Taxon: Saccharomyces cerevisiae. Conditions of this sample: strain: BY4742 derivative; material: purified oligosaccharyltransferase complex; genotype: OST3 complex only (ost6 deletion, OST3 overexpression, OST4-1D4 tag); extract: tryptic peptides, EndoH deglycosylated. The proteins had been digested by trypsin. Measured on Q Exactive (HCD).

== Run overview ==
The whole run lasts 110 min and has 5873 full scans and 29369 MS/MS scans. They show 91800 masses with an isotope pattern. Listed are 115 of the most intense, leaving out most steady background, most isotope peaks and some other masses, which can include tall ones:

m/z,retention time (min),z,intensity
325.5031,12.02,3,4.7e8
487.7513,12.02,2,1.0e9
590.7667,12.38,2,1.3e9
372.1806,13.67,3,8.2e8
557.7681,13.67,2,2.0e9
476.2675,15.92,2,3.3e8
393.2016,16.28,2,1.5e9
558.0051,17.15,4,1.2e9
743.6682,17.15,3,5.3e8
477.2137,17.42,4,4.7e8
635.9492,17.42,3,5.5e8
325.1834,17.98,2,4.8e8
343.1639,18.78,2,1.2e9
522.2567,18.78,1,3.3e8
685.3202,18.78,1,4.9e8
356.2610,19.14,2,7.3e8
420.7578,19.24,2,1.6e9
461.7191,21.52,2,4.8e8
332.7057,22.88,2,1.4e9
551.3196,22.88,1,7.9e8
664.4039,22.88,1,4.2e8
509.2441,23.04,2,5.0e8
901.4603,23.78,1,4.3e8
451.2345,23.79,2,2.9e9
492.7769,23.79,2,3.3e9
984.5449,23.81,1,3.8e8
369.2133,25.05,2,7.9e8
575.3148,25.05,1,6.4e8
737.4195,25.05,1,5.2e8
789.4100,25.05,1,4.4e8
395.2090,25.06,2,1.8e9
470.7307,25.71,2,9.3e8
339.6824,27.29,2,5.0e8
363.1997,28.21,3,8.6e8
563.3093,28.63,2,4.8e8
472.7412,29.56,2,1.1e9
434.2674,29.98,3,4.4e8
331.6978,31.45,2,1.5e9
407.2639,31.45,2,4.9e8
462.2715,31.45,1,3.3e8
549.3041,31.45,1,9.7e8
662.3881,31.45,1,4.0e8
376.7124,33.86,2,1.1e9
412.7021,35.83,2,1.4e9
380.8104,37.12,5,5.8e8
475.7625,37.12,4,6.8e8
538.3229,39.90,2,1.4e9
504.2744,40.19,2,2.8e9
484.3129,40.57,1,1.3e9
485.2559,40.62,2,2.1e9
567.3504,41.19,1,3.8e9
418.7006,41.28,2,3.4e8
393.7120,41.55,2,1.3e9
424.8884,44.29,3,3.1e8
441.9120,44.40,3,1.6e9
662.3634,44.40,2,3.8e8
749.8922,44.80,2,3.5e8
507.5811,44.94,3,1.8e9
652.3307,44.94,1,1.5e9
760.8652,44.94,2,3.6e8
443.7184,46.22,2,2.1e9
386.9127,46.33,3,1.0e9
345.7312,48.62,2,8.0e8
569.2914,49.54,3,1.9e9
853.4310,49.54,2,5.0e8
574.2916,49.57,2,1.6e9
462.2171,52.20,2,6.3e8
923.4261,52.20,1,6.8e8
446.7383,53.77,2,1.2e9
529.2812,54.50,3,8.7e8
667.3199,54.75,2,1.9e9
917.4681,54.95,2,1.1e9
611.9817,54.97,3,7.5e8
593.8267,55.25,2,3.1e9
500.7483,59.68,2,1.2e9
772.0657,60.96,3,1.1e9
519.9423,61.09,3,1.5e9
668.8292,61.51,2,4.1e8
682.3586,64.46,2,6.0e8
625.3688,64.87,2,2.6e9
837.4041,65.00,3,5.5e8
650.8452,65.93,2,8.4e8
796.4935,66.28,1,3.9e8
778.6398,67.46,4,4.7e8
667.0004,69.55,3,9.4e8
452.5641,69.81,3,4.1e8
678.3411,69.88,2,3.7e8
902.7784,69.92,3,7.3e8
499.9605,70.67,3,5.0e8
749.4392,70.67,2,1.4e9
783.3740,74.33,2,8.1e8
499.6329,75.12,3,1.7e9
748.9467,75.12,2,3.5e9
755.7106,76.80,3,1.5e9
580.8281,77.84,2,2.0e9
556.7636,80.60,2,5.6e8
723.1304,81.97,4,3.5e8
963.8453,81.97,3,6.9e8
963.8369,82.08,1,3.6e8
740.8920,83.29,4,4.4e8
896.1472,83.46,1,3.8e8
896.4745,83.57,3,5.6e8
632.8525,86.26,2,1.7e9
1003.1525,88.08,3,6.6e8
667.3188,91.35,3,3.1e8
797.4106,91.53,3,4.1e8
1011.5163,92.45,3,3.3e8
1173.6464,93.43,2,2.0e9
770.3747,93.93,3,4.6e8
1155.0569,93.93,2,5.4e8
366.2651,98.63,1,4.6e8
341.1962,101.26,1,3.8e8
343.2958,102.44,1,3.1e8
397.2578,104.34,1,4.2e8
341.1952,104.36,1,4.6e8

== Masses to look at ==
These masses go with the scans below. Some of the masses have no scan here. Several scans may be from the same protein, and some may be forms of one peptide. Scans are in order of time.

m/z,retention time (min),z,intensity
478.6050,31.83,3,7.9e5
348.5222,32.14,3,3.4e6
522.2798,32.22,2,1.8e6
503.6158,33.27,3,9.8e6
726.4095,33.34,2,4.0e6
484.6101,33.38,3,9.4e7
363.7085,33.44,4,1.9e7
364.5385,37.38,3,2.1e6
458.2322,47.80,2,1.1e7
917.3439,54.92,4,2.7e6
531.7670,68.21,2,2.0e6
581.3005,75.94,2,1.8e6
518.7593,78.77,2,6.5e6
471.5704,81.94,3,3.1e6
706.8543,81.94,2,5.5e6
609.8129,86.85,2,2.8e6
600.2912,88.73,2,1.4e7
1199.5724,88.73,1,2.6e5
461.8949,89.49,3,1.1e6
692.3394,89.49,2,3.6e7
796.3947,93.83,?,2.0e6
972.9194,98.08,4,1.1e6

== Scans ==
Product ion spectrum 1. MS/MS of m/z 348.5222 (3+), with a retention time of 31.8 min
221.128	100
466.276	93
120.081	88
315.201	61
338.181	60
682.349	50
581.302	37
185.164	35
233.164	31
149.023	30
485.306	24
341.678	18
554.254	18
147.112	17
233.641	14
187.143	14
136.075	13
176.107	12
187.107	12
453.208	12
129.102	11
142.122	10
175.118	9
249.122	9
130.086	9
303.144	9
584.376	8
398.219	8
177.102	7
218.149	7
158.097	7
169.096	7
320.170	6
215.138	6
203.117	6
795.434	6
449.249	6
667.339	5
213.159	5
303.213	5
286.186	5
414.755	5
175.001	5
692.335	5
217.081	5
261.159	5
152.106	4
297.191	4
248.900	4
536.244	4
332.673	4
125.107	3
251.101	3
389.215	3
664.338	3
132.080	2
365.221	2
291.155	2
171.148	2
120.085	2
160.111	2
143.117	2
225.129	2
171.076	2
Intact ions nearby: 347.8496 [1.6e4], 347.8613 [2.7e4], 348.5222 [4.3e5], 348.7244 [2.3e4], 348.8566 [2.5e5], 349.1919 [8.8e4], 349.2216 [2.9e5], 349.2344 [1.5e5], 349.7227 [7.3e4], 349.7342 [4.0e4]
Likeliest peptide: TFLTDYRK
Confidence: very high, 99%
From: Dolichyl-diphosphooligosaccharide--protein glycosyltransferase subunit WBP1 (WBP1, P33767)
Fragment assignments:
120.081: immonium F
129.102: y1-18
130.086: y1-17
136.075: immonium Y
147.112: y1
187.143: int LT-28
215.138: int LT
217.081: int TD
221.128: a2
225.129: y3-17(2+)
233.164: int FL-28
233.641: y3(2+)
249.122: b2
261.159: int FL
286.186: y2-17
291.155: y4(2+)
303.213: y2
320.170: int YR
332.673: y5-18(2+)
341.678: y5(2+)
389.215: y6-18(2+)
398.219: y6(2+)
449.249: y3-17
466.276: y3
536.244: int TDYR
581.302: y4
664.338: y5-18
682.349: y5
795.434: y6

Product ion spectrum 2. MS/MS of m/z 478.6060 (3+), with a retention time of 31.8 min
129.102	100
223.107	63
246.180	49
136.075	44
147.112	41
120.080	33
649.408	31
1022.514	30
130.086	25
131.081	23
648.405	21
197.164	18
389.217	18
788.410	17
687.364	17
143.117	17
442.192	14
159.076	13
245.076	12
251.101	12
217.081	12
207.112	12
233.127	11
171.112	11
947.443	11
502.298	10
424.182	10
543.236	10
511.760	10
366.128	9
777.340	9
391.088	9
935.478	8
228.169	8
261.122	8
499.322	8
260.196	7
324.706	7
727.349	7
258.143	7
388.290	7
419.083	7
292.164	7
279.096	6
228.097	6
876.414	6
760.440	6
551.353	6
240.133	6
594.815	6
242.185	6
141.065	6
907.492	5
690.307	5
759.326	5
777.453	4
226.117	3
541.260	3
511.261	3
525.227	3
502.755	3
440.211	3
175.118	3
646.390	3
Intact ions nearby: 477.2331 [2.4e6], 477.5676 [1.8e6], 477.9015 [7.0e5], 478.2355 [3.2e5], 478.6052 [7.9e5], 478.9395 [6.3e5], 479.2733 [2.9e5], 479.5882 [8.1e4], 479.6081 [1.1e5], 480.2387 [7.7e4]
Likeliest peptide: KIGLSFTTD(-h2o)KDVK
Confidence: low, 40%
Also possible: KIGLSFTTDKD(-h2o)VK [low, 40%]; KIGLSFTT(-h2o)DKDVK [very low, 5%]
The doubt is over which residue is modified.
From: Dolichyl-diphosphooligosaccharide--protein glycosyltransferase subunit WBP1 (WBP1, P33767)
Fragment assignments, assuming the first:
120.080: immonium F
129.102: y1-18
130.086: y1-17
147.112: y1
228.169: y2-18
240.133: int GLS-18
242.185: b2
246.180: y2
258.143: int GLS
440.211: int D(-h2o)KDV
442.192: int TD(-h2o)KD
499.322: b5
502.755: y9-18(2+)
511.760: y9(2+)
594.815: b11(2+)
646.390: b6
687.364: y6
788.410: y7
935.478: y8
1022.514: y9

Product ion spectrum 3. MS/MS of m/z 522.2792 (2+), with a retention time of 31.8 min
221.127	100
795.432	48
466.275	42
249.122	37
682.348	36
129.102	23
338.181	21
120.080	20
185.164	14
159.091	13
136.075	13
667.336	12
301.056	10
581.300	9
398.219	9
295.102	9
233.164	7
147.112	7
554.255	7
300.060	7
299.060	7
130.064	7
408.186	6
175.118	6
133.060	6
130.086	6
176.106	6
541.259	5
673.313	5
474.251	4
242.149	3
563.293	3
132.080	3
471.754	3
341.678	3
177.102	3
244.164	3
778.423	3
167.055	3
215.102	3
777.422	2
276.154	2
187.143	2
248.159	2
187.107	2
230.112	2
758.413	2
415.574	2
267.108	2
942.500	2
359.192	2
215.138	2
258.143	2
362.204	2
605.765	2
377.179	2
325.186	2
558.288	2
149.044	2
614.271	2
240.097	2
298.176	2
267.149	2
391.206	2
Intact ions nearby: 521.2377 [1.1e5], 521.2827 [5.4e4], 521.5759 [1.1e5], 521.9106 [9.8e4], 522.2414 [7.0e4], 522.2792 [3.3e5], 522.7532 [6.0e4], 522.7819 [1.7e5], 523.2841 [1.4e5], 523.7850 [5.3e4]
Same neutral mass as scan 1, in a different charge state and at about the same time. Recurring here: that scan's b2, y1, y3, y4, y5, y5(2+), y6 and y6(2+).
Likeliest peptide: TFLTDYRK
Confidence: very high, 99%
From: Dolichyl-diphosphooligosaccharide--protein glycosyltransferase subunit WBP1 (WBP1, P33767)
Fragment assignments:
120.080: immonium F
129.102: y1-18
130.086: y1-17
136.075: immonium Y
147.112: y1
187.143: int LT-28
215.138: int LT
221.127: a2
249.122: b2
341.678: y5(2+)
362.204: b3
398.219: y6(2+)
466.275: y3
471.754: y7(2+)
563.293: y4-18
581.300: y4
682.348: y5
777.422: y6-18
795.432: y6
942.500: y7

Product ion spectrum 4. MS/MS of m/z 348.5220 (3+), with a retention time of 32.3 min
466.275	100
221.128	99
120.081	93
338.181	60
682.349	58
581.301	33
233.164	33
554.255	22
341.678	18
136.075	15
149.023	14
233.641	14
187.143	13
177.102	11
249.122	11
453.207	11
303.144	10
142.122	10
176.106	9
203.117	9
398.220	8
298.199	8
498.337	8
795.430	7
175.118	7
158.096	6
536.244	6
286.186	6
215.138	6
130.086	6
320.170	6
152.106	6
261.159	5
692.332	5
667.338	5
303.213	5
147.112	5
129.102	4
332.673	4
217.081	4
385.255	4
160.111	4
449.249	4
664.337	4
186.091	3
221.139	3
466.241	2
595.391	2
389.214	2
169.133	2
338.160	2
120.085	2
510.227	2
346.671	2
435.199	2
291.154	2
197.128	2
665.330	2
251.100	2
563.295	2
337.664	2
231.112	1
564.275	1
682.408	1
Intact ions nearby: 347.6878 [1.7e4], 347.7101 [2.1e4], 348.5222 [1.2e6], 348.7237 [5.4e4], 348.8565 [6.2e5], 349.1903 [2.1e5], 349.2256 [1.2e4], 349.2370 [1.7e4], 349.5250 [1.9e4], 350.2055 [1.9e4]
Same neutral mass as scan 3, at another charge and at about the same time. Recurring here: that scan's b2, y1, y3, y4, y5, y5(2+), y6 and y6(2+).
Likeliest peptide: TFLTDYRK
Confidence: very high, 99%
From: Dolichyl-diphosphooligosaccharide--protein glycosyltransferase subunit WBP1 (WBP1, P33767)
Fragment assignments:
120.081: immonium F
129.102: y1-18
130.086: y1-17
136.075: immonium Y
147.112: y1
187.143: int LT-28
197.128: int LT-18
215.138: int LT
217.081: int TD
221.128: a2
231.112: b2-18
233.164: int FL-28
233.641: y3(2+)
249.122: b2
261.159: int FL
286.186: y2-17
291.154: y4(2+)
303.213: y2
320.170: int YR
332.673: y5-18(2+)
341.678: y5(2+)
389.214: y6-18(2+)
398.220: y6(2+)
435.199: int DYR
449.249: y3-17
466.275: y3
536.244: int TDYR
563.295: y4-18
564.275: y4-17
581.301: y4
664.337: y5-18
682.349: y5
795.430: y6

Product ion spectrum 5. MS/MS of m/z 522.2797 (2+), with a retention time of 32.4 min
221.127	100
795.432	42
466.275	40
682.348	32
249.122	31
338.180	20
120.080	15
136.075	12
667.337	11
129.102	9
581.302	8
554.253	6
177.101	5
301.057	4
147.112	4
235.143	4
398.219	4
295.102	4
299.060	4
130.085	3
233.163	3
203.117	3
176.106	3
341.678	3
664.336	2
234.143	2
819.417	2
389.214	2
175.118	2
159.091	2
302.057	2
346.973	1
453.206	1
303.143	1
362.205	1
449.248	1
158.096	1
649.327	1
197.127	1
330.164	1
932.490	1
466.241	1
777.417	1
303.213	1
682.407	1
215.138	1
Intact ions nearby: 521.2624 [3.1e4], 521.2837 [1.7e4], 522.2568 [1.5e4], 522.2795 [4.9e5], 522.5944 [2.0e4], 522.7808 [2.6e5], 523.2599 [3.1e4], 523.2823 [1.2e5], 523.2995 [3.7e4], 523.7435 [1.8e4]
Same neutral mass as scan 1, in a different charge state. The peaks in common include that scan's y1, y2, y3, y4, y5, y5(2+), y6 and y6(2+).
Likeliest peptide: TFLTDYRK
Confidence: very high, 99%
From: Dolichyl-diphosphooligosaccharide--protein glycosyltransferase subunit WBP1 (WBP1, P33767)
Fragment assignments:
120.080: immonium F
129.102: y1-18
130.085: y1-17
136.075: immonium Y
147.112: y1
197.127: int LT-18
215.138: int LT
221.127: a2
249.122: b2
303.213: y2
330.164: int LTD
341.678: y5(2+)
362.205: b3
389.214: y6-18(2+)
398.219: y6(2+)
449.248: y3-17
466.275: y3
581.302: y4
664.336: y5-18
682.348: y5
777.417: y6-18
795.432: y6

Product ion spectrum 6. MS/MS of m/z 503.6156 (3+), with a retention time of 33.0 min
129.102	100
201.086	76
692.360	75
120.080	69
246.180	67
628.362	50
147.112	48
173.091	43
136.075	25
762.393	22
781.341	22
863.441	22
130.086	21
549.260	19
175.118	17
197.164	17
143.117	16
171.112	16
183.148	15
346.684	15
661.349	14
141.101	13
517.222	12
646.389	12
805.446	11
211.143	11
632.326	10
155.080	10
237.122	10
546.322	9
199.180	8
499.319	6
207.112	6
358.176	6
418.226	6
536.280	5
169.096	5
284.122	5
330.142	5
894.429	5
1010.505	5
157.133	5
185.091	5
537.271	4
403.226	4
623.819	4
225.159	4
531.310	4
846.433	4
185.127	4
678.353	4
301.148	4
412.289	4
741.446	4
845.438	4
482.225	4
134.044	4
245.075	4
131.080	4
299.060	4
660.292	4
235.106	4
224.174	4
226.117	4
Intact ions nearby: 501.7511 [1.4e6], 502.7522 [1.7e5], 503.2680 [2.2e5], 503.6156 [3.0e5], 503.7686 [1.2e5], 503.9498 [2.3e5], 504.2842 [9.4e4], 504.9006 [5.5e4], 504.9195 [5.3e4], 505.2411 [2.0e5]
Likeliest peptide: KIGLSFTTDKD(cam)VK
Confidence: moderate, 65%
Also possible: KIGLSFTTDK(cam)DVK [very low, 10%]; none of these [very low, 25%]
The doubt is over which residue is modified.
From: Dolichyl-diphosphooligosaccharide--protein glycosyltransferase subunit WBP1 (WBP1, P33767), if the peptide is right
Fragment assignments, assuming the first:
120.080: immonium F
129.102: y1-18
130.086: y1-17
141.101: b3-18(2+)
147.112: y1
224.174: b2-18
225.159: b2-17
246.180: y2
412.289: b4
418.226: y3
499.319: b5
517.222: int TDKD(cam)
546.322: y4
623.819: b11-17(2+)
632.326: b11(2+)
646.389: b6
661.349: y5
762.393: y6
845.438: y7-18
863.441: y7
1010.505: y8

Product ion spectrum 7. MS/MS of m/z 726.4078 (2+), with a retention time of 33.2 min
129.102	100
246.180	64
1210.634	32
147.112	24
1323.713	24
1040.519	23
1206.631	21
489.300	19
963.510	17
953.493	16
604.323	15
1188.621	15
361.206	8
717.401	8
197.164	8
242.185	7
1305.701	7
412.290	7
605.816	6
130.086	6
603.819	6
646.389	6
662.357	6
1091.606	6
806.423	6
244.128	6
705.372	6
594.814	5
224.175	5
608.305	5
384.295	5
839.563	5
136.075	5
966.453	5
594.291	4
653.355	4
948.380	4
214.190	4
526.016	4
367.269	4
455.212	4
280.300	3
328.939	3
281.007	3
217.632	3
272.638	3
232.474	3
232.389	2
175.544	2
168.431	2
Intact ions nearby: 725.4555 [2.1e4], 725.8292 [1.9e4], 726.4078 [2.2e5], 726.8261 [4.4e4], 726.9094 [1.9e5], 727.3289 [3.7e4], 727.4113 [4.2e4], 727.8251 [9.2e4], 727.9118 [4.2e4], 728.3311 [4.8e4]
Likeliest peptide: KIGLSFTTDKDVK
Confidence: very high, 99%
From: Dolichyl-diphosphooligosaccharide--protein glycosyltransferase subunit WBP1 (WBP1, P33767)
Fragment assignments:
129.102: y1-18
130.086: y1-17
147.112: y1
214.190: a2
224.175: b2-18
242.185: b2
244.128: int DK
246.180: y2
361.206: y3
384.295: a4
412.290: b4
489.300: y4
594.814: b11-18(2+)
603.819: b11(2+)
604.323: y5
605.816: y11(2+)
646.389: b6
653.355: b12(2+)
662.357: y12(2+)
705.372: y6
717.401: precursor-18(2+)
806.423: y7
953.493: y8
963.510: b9
1040.519: y9
1091.606: b10
1188.621: b11-18
1206.631: b11
1210.634: y11
1305.701: b12
1323.713: y12

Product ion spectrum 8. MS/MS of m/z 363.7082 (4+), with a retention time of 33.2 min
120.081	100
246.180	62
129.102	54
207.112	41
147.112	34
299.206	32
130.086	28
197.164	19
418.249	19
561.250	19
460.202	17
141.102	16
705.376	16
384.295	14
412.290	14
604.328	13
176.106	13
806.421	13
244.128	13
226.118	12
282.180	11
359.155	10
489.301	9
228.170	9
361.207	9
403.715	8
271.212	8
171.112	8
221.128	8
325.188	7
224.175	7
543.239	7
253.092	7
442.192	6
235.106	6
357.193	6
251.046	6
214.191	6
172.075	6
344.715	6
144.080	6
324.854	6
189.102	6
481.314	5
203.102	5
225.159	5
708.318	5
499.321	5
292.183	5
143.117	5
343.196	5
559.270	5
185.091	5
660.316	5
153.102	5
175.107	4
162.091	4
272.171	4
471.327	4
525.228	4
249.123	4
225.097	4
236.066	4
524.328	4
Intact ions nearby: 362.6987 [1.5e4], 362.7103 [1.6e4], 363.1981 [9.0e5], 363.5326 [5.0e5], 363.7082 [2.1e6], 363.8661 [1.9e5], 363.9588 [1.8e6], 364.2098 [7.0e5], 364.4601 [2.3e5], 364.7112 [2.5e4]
Same neutral mass as scan 7, in a different charge state and at about the same time. Shared peaks include that scan's b4, y1, y2, y3, y4, y5, y6 and y7.
Likeliest peptide: KIGLSFTTDKDVK
Confidence: very high, 99%
From: Dolichyl-diphosphooligosaccharide--protein glycosyltransferase subunit WBP1 (WBP1, P33767)
Fragment assignments:
120.081: immonium F
129.102: y1-18
130.086: y1-17
141.102: b3-18(2+)
143.117: int IG-28
147.112: y1
171.112: int IG
175.107: int TT-28
185.091: int TT-18
203.102: int TT
207.112: int SF-28
214.191: a2
221.128: int FT-28
224.175: b2-18
225.159: b2-17
228.170: y2-18
235.106: int SF
244.128: int DK
246.180: y2
249.123: int FT
271.212: a3
282.180: b3-17
299.206: b3
343.196: y3-18
359.155: int DKD
361.207: y3
384.295: a4
403.715: y7(2+)
412.290: b4
460.202: int TDKD
471.327: a5
481.314: b5-18
489.301: y4
499.321: b5
604.328: y5
705.376: y6
806.421: y7

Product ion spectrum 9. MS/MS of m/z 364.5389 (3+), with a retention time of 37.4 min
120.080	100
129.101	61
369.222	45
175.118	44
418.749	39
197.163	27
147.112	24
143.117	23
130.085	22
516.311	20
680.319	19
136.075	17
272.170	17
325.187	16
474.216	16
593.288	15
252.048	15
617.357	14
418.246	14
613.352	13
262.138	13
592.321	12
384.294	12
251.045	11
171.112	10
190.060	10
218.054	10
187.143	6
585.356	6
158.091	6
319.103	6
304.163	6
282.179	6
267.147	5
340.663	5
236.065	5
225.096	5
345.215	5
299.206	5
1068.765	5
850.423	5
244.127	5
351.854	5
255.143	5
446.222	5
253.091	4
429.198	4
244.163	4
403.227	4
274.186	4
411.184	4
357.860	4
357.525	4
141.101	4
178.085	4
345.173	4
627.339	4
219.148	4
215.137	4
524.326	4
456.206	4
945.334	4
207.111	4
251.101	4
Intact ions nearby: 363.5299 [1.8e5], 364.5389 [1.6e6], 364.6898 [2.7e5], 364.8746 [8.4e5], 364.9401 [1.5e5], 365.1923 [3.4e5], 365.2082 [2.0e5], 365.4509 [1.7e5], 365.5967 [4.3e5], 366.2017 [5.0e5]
Likeliest peptide: KIGLSFTT(-h2o)DK
Confidence: low, 45%
Also possible: KIGLSFT(-h2o)TDK [very low, 30%]; KIGLSFTTD(-h2o)K [very low, 10%]
The doubt is over which residue is modified.
From: Dolichyl-diphosphooligosaccharide--protein glycosyltransferase subunit WBP1 (WBP1, P33767)
Fragment assignments, assuming the first:
120.080: immonium F
129.101: y1-18
130.085: y1-17
141.101: b3-18(2+)
147.112: y1
244.127: y2-18
262.138: y2
282.179: b3-17
299.206: b3
340.663: y6(2+)
345.173: y3
429.198: y4-17
446.222: y4
593.288: y5
680.319: y6
850.423: y8

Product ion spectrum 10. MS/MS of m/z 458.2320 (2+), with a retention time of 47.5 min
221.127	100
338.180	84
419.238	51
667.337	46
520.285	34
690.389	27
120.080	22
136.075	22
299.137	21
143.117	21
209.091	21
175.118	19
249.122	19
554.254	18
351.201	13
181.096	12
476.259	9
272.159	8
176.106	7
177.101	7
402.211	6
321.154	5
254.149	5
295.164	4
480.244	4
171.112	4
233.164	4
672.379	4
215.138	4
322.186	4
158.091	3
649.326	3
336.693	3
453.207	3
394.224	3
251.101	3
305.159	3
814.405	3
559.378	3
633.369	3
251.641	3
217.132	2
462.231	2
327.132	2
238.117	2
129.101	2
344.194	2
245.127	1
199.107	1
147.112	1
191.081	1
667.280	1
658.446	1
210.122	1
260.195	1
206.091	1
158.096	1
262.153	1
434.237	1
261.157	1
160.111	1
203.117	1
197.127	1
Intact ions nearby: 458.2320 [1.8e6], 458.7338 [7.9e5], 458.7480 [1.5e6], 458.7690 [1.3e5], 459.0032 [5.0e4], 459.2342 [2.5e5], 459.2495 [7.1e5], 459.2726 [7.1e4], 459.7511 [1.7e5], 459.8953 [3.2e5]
Relative to scan 3, this peptide measures about 128.09 Da lighter. Shared peaks include scan 3's b2. Shifted by that mass: that scan's y3 to 338.180 (y2 here), y4 to 453.207 (y3 here), y5 to 554.254 (y4 here), y6 to 667.337 (y5 here), y7 to 814.405 (y6 here).
Likeliest peptide: TFLTDYR
Confidence: very high, 99%
From: Dolichyl-diphosphooligosaccharide--protein glycosyltransferase subunit WBP1 (WBP1, P33767)
Fragment assignments:
120.080: immonium F
136.075: immonium Y
158.091: y1-17
175.118: y1
197.127: int LT-18
215.138: int LT
221.127: a2
233.164: int FL-28
249.122: b2
261.157: int FL
321.154: y2-17
338.180: y2
344.194: b3-18
453.207: y3
554.254: y4
649.326: y5-18
667.337: y5
814.405: y6

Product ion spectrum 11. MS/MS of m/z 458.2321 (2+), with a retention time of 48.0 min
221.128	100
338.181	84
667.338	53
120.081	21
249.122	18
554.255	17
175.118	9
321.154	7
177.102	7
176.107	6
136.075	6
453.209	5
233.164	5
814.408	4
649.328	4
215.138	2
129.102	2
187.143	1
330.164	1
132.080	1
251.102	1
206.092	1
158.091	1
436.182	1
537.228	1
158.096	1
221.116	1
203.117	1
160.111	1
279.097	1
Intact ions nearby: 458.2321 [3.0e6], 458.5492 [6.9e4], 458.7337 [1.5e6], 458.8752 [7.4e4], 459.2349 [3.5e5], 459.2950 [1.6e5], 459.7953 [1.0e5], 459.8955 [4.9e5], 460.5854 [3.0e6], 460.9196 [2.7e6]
Same precursor as scan 10. Shared peaks include scan 10's b2, y1, y2, y3, y4, y5 and y6.
Likeliest peptide: TFLTDYR
Confidence: very high, 99%
From: Dolichyl-diphosphooligosaccharide--protein glycosyltransferase subunit WBP1 (WBP1, P33767)
Fragment assignments:
120.081: immonium F
136.075: immonium Y
158.091: y1-17
175.118: y1
187.143: int LT-28
215.138: int LT
221.128: a2
249.122: b2
251.102: int DY-28
279.097: int DY
321.154: y2-17
330.164: int LTD
338.181: y2
436.182: y3-17
453.209: y3
537.228: y4-17
554.255: y4
649.328: y5-18
667.338: y5
814.408: y6

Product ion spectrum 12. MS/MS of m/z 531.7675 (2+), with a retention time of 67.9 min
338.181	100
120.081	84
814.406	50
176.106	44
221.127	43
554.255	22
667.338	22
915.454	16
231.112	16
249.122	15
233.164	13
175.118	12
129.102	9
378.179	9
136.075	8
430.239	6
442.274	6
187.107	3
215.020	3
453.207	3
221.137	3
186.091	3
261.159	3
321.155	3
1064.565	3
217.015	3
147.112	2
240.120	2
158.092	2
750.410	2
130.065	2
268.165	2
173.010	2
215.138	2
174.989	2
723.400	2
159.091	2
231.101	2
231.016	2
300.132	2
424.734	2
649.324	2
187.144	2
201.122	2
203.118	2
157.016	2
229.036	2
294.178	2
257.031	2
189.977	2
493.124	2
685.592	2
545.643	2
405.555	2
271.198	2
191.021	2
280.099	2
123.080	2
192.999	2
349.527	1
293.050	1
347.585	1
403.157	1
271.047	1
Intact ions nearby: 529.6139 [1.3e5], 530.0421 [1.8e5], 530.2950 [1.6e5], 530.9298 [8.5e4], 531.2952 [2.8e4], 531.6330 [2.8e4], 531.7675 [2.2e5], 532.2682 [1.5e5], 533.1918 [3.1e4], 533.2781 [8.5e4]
Relative to scan 11, this peptide measures about 147.07 Da heavier. Recurring here: that scan's y1, y2, y3, y4, y5 and y6.
Likeliest peptide: FTFLTDYR
Confidence: very high, 99%
From: Dolichyl-diphosphooligosaccharide--protein glycosyltransferase subunit WBP1 (WBP1, P33767)
Fragment assignments:
120.081: immonium F
136.075: immonium Y
158.092: y1-17
175.118: y1
187.144: int LT-28
215.138: int LT
221.127: a2
231.112: b2-18
233.164: int FL-28
249.122: b2
261.159: int FL
321.155: y2-17
338.181: y2
378.179: b3-18
453.207: y3
554.255: y4
649.324: y5-18
667.338: y5
814.406: y6
915.454: y7

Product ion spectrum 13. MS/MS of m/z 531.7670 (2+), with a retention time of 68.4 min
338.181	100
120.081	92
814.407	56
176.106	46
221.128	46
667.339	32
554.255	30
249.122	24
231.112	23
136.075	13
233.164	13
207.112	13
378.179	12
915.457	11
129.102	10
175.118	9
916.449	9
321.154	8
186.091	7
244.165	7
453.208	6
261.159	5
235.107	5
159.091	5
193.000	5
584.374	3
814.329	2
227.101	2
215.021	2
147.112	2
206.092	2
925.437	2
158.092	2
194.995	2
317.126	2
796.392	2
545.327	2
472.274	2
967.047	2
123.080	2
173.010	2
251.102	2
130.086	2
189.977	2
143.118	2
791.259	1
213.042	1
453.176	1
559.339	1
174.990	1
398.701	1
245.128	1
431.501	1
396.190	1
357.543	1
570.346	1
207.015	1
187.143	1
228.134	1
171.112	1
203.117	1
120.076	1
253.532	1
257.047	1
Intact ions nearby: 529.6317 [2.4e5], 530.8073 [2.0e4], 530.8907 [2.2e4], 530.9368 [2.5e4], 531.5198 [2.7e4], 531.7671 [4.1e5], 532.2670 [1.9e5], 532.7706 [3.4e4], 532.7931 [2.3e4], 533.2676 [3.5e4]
Same precursor as scan 12. Recurring here: scan 12's b2, y1, y2, y3, y4, y5, y6 and y7.
Likeliest peptide: FTFLTDYR
Confidence: very high, 99%
From: Dolichyl-diphosphooligosaccharide--protein glycosyltransferase subunit WBP1 (WBP1, P33767)
Fragment assignments:
120.081: immonium F
136.075: immonium Y
158.092: y1-17
175.118: y1
221.128: a2
231.112: b2-18
233.164: int FL-28
249.122: b2
261.159: int FL
321.154: y2-17
338.181: y2
378.179: b3-18
396.190: b3
398.701: y6-18(2+)
453.208: y3
554.255: y4
667.339: y5
796.392: y6-18
814.407: y6
915.457: y7

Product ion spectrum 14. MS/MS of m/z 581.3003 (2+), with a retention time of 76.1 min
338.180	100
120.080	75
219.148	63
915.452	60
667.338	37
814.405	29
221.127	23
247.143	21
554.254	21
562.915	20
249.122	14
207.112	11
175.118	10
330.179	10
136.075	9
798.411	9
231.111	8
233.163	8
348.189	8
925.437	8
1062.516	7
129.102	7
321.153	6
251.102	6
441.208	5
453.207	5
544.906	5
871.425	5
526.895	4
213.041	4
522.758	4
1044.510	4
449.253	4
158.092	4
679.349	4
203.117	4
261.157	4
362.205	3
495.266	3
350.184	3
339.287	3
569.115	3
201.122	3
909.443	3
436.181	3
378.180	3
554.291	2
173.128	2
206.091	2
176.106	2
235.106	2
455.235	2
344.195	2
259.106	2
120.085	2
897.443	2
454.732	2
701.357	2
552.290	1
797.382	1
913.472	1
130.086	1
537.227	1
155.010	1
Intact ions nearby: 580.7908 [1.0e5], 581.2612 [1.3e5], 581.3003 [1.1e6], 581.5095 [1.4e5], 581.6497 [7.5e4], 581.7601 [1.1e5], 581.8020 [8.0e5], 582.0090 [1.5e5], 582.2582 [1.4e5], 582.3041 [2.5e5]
Against scan 12, this peptide measures about 99.07 Da heavier. The peaks in common include that scan's y1, y2, y3, y4, y5, y6 and y7. Shifted by that mass: scan 12's b2 to 348.189 (b3 here).
Likeliest peptide: VFTFLTDYR
Confidence: very high, 99%
From: Dolichyl-diphosphooligosaccharide--protein glycosyltransferase subunit WBP1 (WBP1, P33767)
Fragment assignments:
120.080: immonium F
136.075: immonium Y
158.092: y1-17
175.118: y1
219.148: a2
221.127: int FT-28
231.111: int FT-18
233.163: int FL-28
247.143: b2
249.122: int FT
261.157: int FL
321.153: y2-17
330.179: b3-18
338.180: y2
344.195: int TFL-18
348.189: b3
362.205: int TFL
436.181: y3-17
453.207: y3
522.758: y8-18(2+)
537.227: y4-17
554.254: y4
667.338: y5
797.382: y6-17
814.405: y6
897.443: y7-18
915.452: y7
1044.510: y8-18
1062.516: y8

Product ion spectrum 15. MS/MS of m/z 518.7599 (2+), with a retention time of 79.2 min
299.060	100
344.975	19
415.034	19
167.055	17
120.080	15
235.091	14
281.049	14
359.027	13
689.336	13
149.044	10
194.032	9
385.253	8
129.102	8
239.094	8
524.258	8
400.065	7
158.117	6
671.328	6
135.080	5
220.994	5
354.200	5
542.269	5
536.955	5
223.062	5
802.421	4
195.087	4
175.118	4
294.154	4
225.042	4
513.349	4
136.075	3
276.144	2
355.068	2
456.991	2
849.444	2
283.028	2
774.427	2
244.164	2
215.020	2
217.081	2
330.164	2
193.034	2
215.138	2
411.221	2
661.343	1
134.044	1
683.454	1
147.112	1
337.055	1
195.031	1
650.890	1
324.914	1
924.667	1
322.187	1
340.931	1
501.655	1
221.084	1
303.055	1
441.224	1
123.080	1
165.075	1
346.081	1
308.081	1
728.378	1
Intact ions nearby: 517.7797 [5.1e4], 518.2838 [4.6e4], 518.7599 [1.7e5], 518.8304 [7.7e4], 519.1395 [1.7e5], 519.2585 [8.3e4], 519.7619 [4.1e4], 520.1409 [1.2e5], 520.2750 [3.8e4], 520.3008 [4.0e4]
Likeliest peptide: HGVFTFLTD
Confidence: very high, 99%
From: Dolichyl-diphosphooligosaccharide--protein glycosyltransferase subunit WBP1 (WBP1, P33767)
Fragment assignments:
120.080: immonium F
134.044: y1
195.087: b2
217.081: y2-18
235.091: y2
276.144: b3-18
294.154: b3
330.164: y3-18
441.224: b4
524.258: b5-18
542.269: b5
661.343: a6
671.328: b6-18
689.336: b6
774.427: a7
802.421: b7

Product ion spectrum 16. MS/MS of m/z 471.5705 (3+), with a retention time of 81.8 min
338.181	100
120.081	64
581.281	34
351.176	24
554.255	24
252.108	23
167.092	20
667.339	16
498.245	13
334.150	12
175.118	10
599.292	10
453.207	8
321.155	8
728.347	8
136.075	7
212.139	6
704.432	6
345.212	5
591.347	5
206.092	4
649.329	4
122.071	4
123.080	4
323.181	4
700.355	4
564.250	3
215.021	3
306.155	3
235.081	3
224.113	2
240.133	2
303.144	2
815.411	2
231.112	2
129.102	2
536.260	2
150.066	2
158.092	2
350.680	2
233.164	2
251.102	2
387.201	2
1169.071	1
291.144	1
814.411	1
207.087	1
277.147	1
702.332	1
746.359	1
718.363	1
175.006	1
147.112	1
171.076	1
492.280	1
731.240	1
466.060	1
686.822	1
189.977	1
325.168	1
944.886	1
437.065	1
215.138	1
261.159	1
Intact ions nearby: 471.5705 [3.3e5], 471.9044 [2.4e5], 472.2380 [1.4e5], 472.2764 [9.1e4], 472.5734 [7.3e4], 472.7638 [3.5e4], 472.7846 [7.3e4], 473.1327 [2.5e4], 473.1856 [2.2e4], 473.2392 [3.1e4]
Likeliest peptide: H(cam)GVFTFLTDYR
Confidence: low, 45%
Also possible: (cam)-HGVFTFLTDYR [very low, 30%]; none of these [very low, 25%]
The doubt is over which residue is modified.
From: Dolichyl-diphosphooligosaccharide--protein glycosyltransferase subunit WBP1 (WBP1, P33767), if the peptide is right
Fragment assignments, assuming the first:
120.081: immonium F
136.075: immonium Y
158.092: y1-17
167.092: a1
175.118: y1
215.138: int LT
224.113: a2
233.164: int FL-28
252.108: b2
261.159: int FL
291.144: b5-18(2+)
321.155: y2-17
323.181: a3
325.168: y5-18(2+)
338.181: y2
351.176: b3
453.207: y3
498.245: b4
554.255: y4
581.281: b5-18
599.292: b5
649.329: y5-18
667.339: y5
718.363: a6
728.347: b6-18
746.359: b6
814.411: y6

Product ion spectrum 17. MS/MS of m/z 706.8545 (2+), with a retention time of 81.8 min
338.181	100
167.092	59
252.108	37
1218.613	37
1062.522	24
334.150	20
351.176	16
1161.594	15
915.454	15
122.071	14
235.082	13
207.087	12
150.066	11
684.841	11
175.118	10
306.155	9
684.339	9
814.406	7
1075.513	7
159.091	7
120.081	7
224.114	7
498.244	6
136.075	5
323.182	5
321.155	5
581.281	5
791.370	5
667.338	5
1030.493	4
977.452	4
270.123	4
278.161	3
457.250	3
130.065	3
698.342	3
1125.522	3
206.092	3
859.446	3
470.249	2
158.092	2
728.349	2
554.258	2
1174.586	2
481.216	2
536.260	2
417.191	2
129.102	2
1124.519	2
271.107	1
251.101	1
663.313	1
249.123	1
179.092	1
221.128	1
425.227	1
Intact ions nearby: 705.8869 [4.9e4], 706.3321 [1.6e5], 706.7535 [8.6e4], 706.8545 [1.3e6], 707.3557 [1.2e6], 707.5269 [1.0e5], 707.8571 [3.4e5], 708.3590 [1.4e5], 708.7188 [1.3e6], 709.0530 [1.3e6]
Against scan 14, the neutral mass is about 251.11 Da heavier. Recurring here: scan 14's y1, y2, y4, y5, y6, y7 and y8. Shifted by that mass: scan 14's b2 to 498.244 (b4 here).
Likeliest peptide: H(cam)GVFTFLTDYR
Confidence: moderate, 65%
Also possible: (cam)-HGVFTFLTDYR [very low, 20%]
The doubt is over which residue is modified.
From: Dolichyl-diphosphooligosaccharide--protein glycosyltransferase subunit WBP1 (WBP1, P33767)
Fragment assignments, assuming the first:
120.081: immonium F
136.075: immonium Y
158.092: y1-17
167.092: a1
175.118: y1
221.128: int FT-28
224.114: a2
249.123: int FT
252.108: b2
321.155: y2-17
323.182: a3
338.181: y2
351.176: b3
470.249: a4
498.244: b4
554.258: y4
581.281: b5-18
667.338: y5
698.342: precursor-17(2+)
728.349: b6-18
814.406: y6
859.446: b7
915.454: y7
1062.522: y8
1075.513: b9
1161.594: y9
1218.613: y10

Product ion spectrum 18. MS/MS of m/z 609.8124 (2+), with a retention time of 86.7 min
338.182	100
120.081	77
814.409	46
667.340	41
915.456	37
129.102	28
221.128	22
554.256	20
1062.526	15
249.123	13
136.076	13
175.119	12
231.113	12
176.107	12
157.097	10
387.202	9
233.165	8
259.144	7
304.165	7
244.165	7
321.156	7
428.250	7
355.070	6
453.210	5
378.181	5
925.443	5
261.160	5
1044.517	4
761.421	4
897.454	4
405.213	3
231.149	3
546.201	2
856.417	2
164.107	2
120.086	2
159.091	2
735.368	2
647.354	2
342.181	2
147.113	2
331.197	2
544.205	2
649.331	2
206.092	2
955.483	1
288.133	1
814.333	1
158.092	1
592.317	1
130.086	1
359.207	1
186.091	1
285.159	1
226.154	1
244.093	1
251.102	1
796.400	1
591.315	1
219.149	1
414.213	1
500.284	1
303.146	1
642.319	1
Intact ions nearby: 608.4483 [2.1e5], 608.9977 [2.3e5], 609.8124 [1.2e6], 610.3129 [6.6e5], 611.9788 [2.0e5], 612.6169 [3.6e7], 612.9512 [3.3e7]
Against scan 14, the neutral mass is about 57.02 Da heavier. Shared peaks include that scan's y1, y2, y3, y4, y5, y6, y7 and y8. Moved by the same mass: scan 14's b2 to 304.165 (b3 here), b3 to 405.213 (b4 here).
Likeliest peptide: GVFTFLTDYR
Confidence: very high, 99%
From: Dolichyl-diphosphooligosaccharide--protein glycosyltransferase subunit WBP1 (WBP1, P33767)
Fragment assignments:
120.081: immonium F
129.102: a2
136.076: immonium Y
157.097: b2
158.092: y1-17
175.119: y1
221.128: int FT-28
231.113: int FT-18
233.165: int FL-28
249.123: int FT
261.160: int FL
304.165: b3
321.156: y2-17
338.182: y2
387.202: b4-18
405.213: b4
453.210: y3
554.256: y4
647.354: b6-18
649.331: y5-18
667.340: y5
796.400: y6-18
814.409: y6
897.454: y7-18
915.456: y7
1062.526: y8

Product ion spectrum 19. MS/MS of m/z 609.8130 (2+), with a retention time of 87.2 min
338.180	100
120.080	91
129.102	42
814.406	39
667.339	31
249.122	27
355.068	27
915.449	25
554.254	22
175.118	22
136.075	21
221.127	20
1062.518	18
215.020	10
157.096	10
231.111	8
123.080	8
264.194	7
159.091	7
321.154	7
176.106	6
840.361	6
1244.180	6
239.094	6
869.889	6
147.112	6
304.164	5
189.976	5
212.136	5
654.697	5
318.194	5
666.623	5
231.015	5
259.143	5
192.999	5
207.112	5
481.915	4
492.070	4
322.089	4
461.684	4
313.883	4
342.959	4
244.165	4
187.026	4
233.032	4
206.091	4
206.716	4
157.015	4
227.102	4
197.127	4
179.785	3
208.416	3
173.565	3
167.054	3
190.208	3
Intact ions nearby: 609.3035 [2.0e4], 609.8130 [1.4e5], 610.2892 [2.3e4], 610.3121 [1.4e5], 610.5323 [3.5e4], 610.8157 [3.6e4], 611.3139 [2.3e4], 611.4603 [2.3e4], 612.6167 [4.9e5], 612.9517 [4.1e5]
Same precursor as scan 18. Shared peaks include that scan's b3, y1, y2, y4, y5, y6, y7 and y8.
Likeliest peptide: GVFTFLTDYR
Confidence: very high, 99%
From: Dolichyl-diphosphooligosaccharide--protein glycosyltransferase subunit WBP1 (WBP1, P33767)
Fragment assignments:
120.080: immonium F
129.102: a2
136.075: immonium Y
157.096: b2
175.118: y1
221.127: int FT-28
231.111: int FT-18
249.122: int FT
304.164: b3
321.154: y2-17
338.180: y2
554.254: y4
667.339: y5
814.406: y6
915.449: y7
1062.518: y8

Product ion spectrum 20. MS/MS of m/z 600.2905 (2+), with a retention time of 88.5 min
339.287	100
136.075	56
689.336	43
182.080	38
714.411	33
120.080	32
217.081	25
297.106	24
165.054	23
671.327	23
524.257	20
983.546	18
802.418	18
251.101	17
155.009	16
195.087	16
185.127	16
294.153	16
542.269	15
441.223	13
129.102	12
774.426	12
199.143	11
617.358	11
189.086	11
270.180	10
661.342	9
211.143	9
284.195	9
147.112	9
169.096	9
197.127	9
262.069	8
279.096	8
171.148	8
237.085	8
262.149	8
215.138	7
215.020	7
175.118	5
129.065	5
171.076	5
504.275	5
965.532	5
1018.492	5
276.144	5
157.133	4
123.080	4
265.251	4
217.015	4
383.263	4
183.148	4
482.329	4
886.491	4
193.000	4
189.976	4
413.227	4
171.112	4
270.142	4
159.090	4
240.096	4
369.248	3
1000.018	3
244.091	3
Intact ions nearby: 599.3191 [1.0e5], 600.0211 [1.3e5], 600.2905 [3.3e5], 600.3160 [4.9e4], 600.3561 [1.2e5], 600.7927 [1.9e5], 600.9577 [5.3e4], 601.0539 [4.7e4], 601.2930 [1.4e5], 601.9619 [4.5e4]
Relative to scan 15, the neutral mass is about 163.06 Da heavier. Shared peaks include that scan's b2, b3, b4, b5, b6 and b7. Shifted by that mass: scan 15's y1 to 297.106 (y2 here).
Likeliest peptide: HGVFTFLTDY
Confidence: very high, 99%
From: Dolichyl-diphosphooligosaccharide--protein glycosyltransferase subunit WBP1 (WBP1, P33767)
Fragment assignments:
120.080: immonium F
136.075: immonium Y
182.080: y1
195.087: b2
276.144: b3-18
279.096: y2-18
294.153: b3
297.106: y2
413.227: a4
441.223: b4
524.257: b5-18
542.269: b5
661.342: a6
671.327: b6-18
689.336: b6
774.426: a7
802.418: b7
1018.492: b9

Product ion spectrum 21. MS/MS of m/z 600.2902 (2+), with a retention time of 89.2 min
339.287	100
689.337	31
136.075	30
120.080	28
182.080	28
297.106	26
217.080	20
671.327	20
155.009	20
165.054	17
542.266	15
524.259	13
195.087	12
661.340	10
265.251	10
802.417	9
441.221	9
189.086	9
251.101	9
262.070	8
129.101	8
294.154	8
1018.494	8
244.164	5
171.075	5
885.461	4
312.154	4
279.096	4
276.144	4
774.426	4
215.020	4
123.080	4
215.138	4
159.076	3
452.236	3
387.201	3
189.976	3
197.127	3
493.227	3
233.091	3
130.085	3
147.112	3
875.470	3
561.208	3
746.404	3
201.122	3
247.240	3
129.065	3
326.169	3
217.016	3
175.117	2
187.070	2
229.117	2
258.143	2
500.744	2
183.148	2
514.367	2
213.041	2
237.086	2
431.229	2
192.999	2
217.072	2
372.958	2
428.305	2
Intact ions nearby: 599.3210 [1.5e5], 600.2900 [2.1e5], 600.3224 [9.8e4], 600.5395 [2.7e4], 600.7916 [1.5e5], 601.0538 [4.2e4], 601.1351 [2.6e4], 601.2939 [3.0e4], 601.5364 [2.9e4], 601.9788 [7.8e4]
The same precursor as scan 20. Recurring here: that scan's b3, b4, b5, b6, b7, b9, y1 and y2.
Likeliest peptide: HGVFTFLTDY
Confidence: very high, 99%
From: Dolichyl-diphosphooligosaccharide--protein glycosyltransferase subunit WBP1 (WBP1, P33767)
Fragment assignments:
120.080: immonium F
136.075: immonium Y
182.080: y1
189.086: int TD-28
195.087: b2
197.127: int LT-18
215.138: int LT
217.080: int TD
276.144: b3-18
279.096: y2-18
294.154: b3
297.106: y2
441.221: b4
452.236: b8(2+)
493.227: y4-18
500.744: b9-18(2+)
524.259: b5-18
542.266: b5
661.340: a6
671.327: b6-18
689.337: b6
774.426: a7
802.417: b7
885.461: b8-18
1018.494: b9

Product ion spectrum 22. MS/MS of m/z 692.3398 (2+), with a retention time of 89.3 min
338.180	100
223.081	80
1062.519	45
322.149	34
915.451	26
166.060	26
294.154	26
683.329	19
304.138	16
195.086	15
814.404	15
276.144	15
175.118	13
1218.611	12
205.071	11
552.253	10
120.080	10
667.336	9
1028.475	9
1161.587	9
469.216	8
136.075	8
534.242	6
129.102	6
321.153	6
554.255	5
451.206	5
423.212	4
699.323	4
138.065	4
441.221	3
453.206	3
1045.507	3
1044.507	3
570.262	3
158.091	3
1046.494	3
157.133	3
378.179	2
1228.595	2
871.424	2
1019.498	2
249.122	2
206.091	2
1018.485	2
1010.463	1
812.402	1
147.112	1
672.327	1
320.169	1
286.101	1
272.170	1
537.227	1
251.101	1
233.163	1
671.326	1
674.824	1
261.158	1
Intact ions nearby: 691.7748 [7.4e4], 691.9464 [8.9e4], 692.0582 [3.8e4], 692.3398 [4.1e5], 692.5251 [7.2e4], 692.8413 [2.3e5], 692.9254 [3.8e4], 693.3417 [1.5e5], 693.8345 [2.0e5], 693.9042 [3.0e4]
Relative to scan 19, the neutral mass is about 165.05 Da heavier. Recurring here: scan 19's y1, y2, y4, y5, y6, y7 and y8. Shifted by that mass: that scan's b2 to 322.149 (b3 here), b3 to 469.216 (b4 here).
Likeliest peptide: (fo)-HGVFTFLTDYR
Confidence: high, 90%
From: Dolichyl-diphosphooligosaccharide--protein glycosyltransferase subunit WBP1 (WBP1, P33767)
Fragment assignments:
120.080: immonium F
136.075: immonium Y
138.065: a1
158.091: y1-17
166.060: b1
175.118: y1
195.086: a2
205.071: b2-18
223.081: b2
233.163: int FL-28
249.122: int FT
261.158: int FL
294.154: a3
304.138: b3-18
320.169: y2-18
321.153: y2-17
322.149: b3
338.180: y2
441.221: a4
451.206: b4-18
453.206: y3
469.216: b4
537.227: y4-17
552.253: b5-18
554.255: y4
570.262: b5
667.336: y5
683.329: precursor-18(2+)
699.323: b6-18
812.402: b7-18
814.404: y6
915.451: y7
1028.475: b9-18
1044.507: y8-18
1045.507: y8-18 iso1
1046.494: b9
1062.519: y8
1161.587: y9
1218.611: y10

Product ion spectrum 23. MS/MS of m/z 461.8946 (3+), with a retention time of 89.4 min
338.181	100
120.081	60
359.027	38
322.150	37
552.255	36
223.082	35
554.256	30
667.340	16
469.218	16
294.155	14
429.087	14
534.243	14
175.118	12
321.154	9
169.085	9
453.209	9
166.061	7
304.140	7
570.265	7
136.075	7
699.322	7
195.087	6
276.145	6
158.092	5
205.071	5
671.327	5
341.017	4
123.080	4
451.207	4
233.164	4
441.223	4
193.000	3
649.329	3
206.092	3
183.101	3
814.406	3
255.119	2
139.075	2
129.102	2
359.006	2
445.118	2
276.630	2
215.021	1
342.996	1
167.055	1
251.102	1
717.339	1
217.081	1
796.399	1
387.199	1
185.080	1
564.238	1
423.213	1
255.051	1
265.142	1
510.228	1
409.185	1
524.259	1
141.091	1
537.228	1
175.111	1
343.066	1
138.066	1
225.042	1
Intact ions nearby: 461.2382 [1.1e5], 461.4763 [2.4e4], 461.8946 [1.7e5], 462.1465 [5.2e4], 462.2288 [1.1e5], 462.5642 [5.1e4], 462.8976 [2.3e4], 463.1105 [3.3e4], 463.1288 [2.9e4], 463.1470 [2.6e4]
Same neutral mass as scan 22, at another charge and at about the same time. Recurring here: that scan's b4, b5, y1, y2, y3, y4, y5 and y6.
Likeliest peptide: (fo)-HGVFTFLTDYR
Confidence: high, 90%
From: Dolichyl-diphosphooligosaccharide--protein glycosyltransferase subunit WBP1 (WBP1, P33767)
Fragment assignments:
120.081: immonium F
136.075: immonium Y
138.066: a1
158.092: y1-17
166.061: b1
175.118: y1
195.087: a2
205.071: b2-18
217.081: int TD
223.082: b2
276.630: b5-18(2+)
294.155: a3
304.140: b3-18
321.154: y2-17
322.150: b3
338.181: y2
441.223: a4
451.207: b4-18
453.209: y3
469.218: b4
537.228: y4-17
552.255: b5-18
554.256: y4
570.265: b5
649.329: y5-18
667.340: y5
699.322: b6-18
717.339: b6
796.399: y6-18
814.406: y6

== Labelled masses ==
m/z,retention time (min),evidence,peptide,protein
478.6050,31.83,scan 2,KIGLSFTTD(-h2o)KDVK (site uncertain),WBP1
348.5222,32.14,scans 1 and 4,TFLTDYRK,WBP1
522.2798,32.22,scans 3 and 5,TFLTDYRK,WBP1
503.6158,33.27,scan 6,KIGLSFTTDKD(cam)VK (uncertain),"WBP1, if the peptide is right"
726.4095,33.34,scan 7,KIGLSFTTDKDVK,WBP1
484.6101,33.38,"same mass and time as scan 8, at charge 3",KIGLSFTTDKDVK,WBP1
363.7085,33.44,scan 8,KIGLSFTTDKDVK,WBP1
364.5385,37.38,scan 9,KIGLSFTT(-h2o)DK (site uncertain),WBP1
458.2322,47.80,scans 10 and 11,TFLTDYR,WBP1
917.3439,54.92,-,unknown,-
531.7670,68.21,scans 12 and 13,FTFLTDYR,WBP1
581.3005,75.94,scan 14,VFTFLTDYR,WBP1
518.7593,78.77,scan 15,HGVFTFLTD,WBP1
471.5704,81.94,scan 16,H(cam)GVFTFLTDYR (only a guess),"WBP1, if the peptide is right"
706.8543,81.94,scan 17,H(cam)GVFTFLTDYR (site uncertain),WBP1
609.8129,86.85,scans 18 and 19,GVFTFLTDYR,WBP1
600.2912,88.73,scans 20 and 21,HGVFTFLTDY,WBP1
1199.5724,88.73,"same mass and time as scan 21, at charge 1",HGVFTFLTDY,WBP1
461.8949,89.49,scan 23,(fo)-HGVFTFLTDYR,WBP1
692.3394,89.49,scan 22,(fo)-HGVFTFLTDYR,WBP1
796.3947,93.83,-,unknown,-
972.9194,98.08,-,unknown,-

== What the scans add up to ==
- Scans 1, 2, 3, 4, 5, 7, 8, 9, 10, 11, 12, 13, 14, 15, 17, 18, 19, 20, 21, 22 and 23: 10 peptides of Dolichyl-diphosphooligosaccharide--protein glycosyltransferase subunit WBP1 (WBP1, P33767). These scans cover residues 350-373 of its 430 residues. Scans 6 and 16 may belong here too.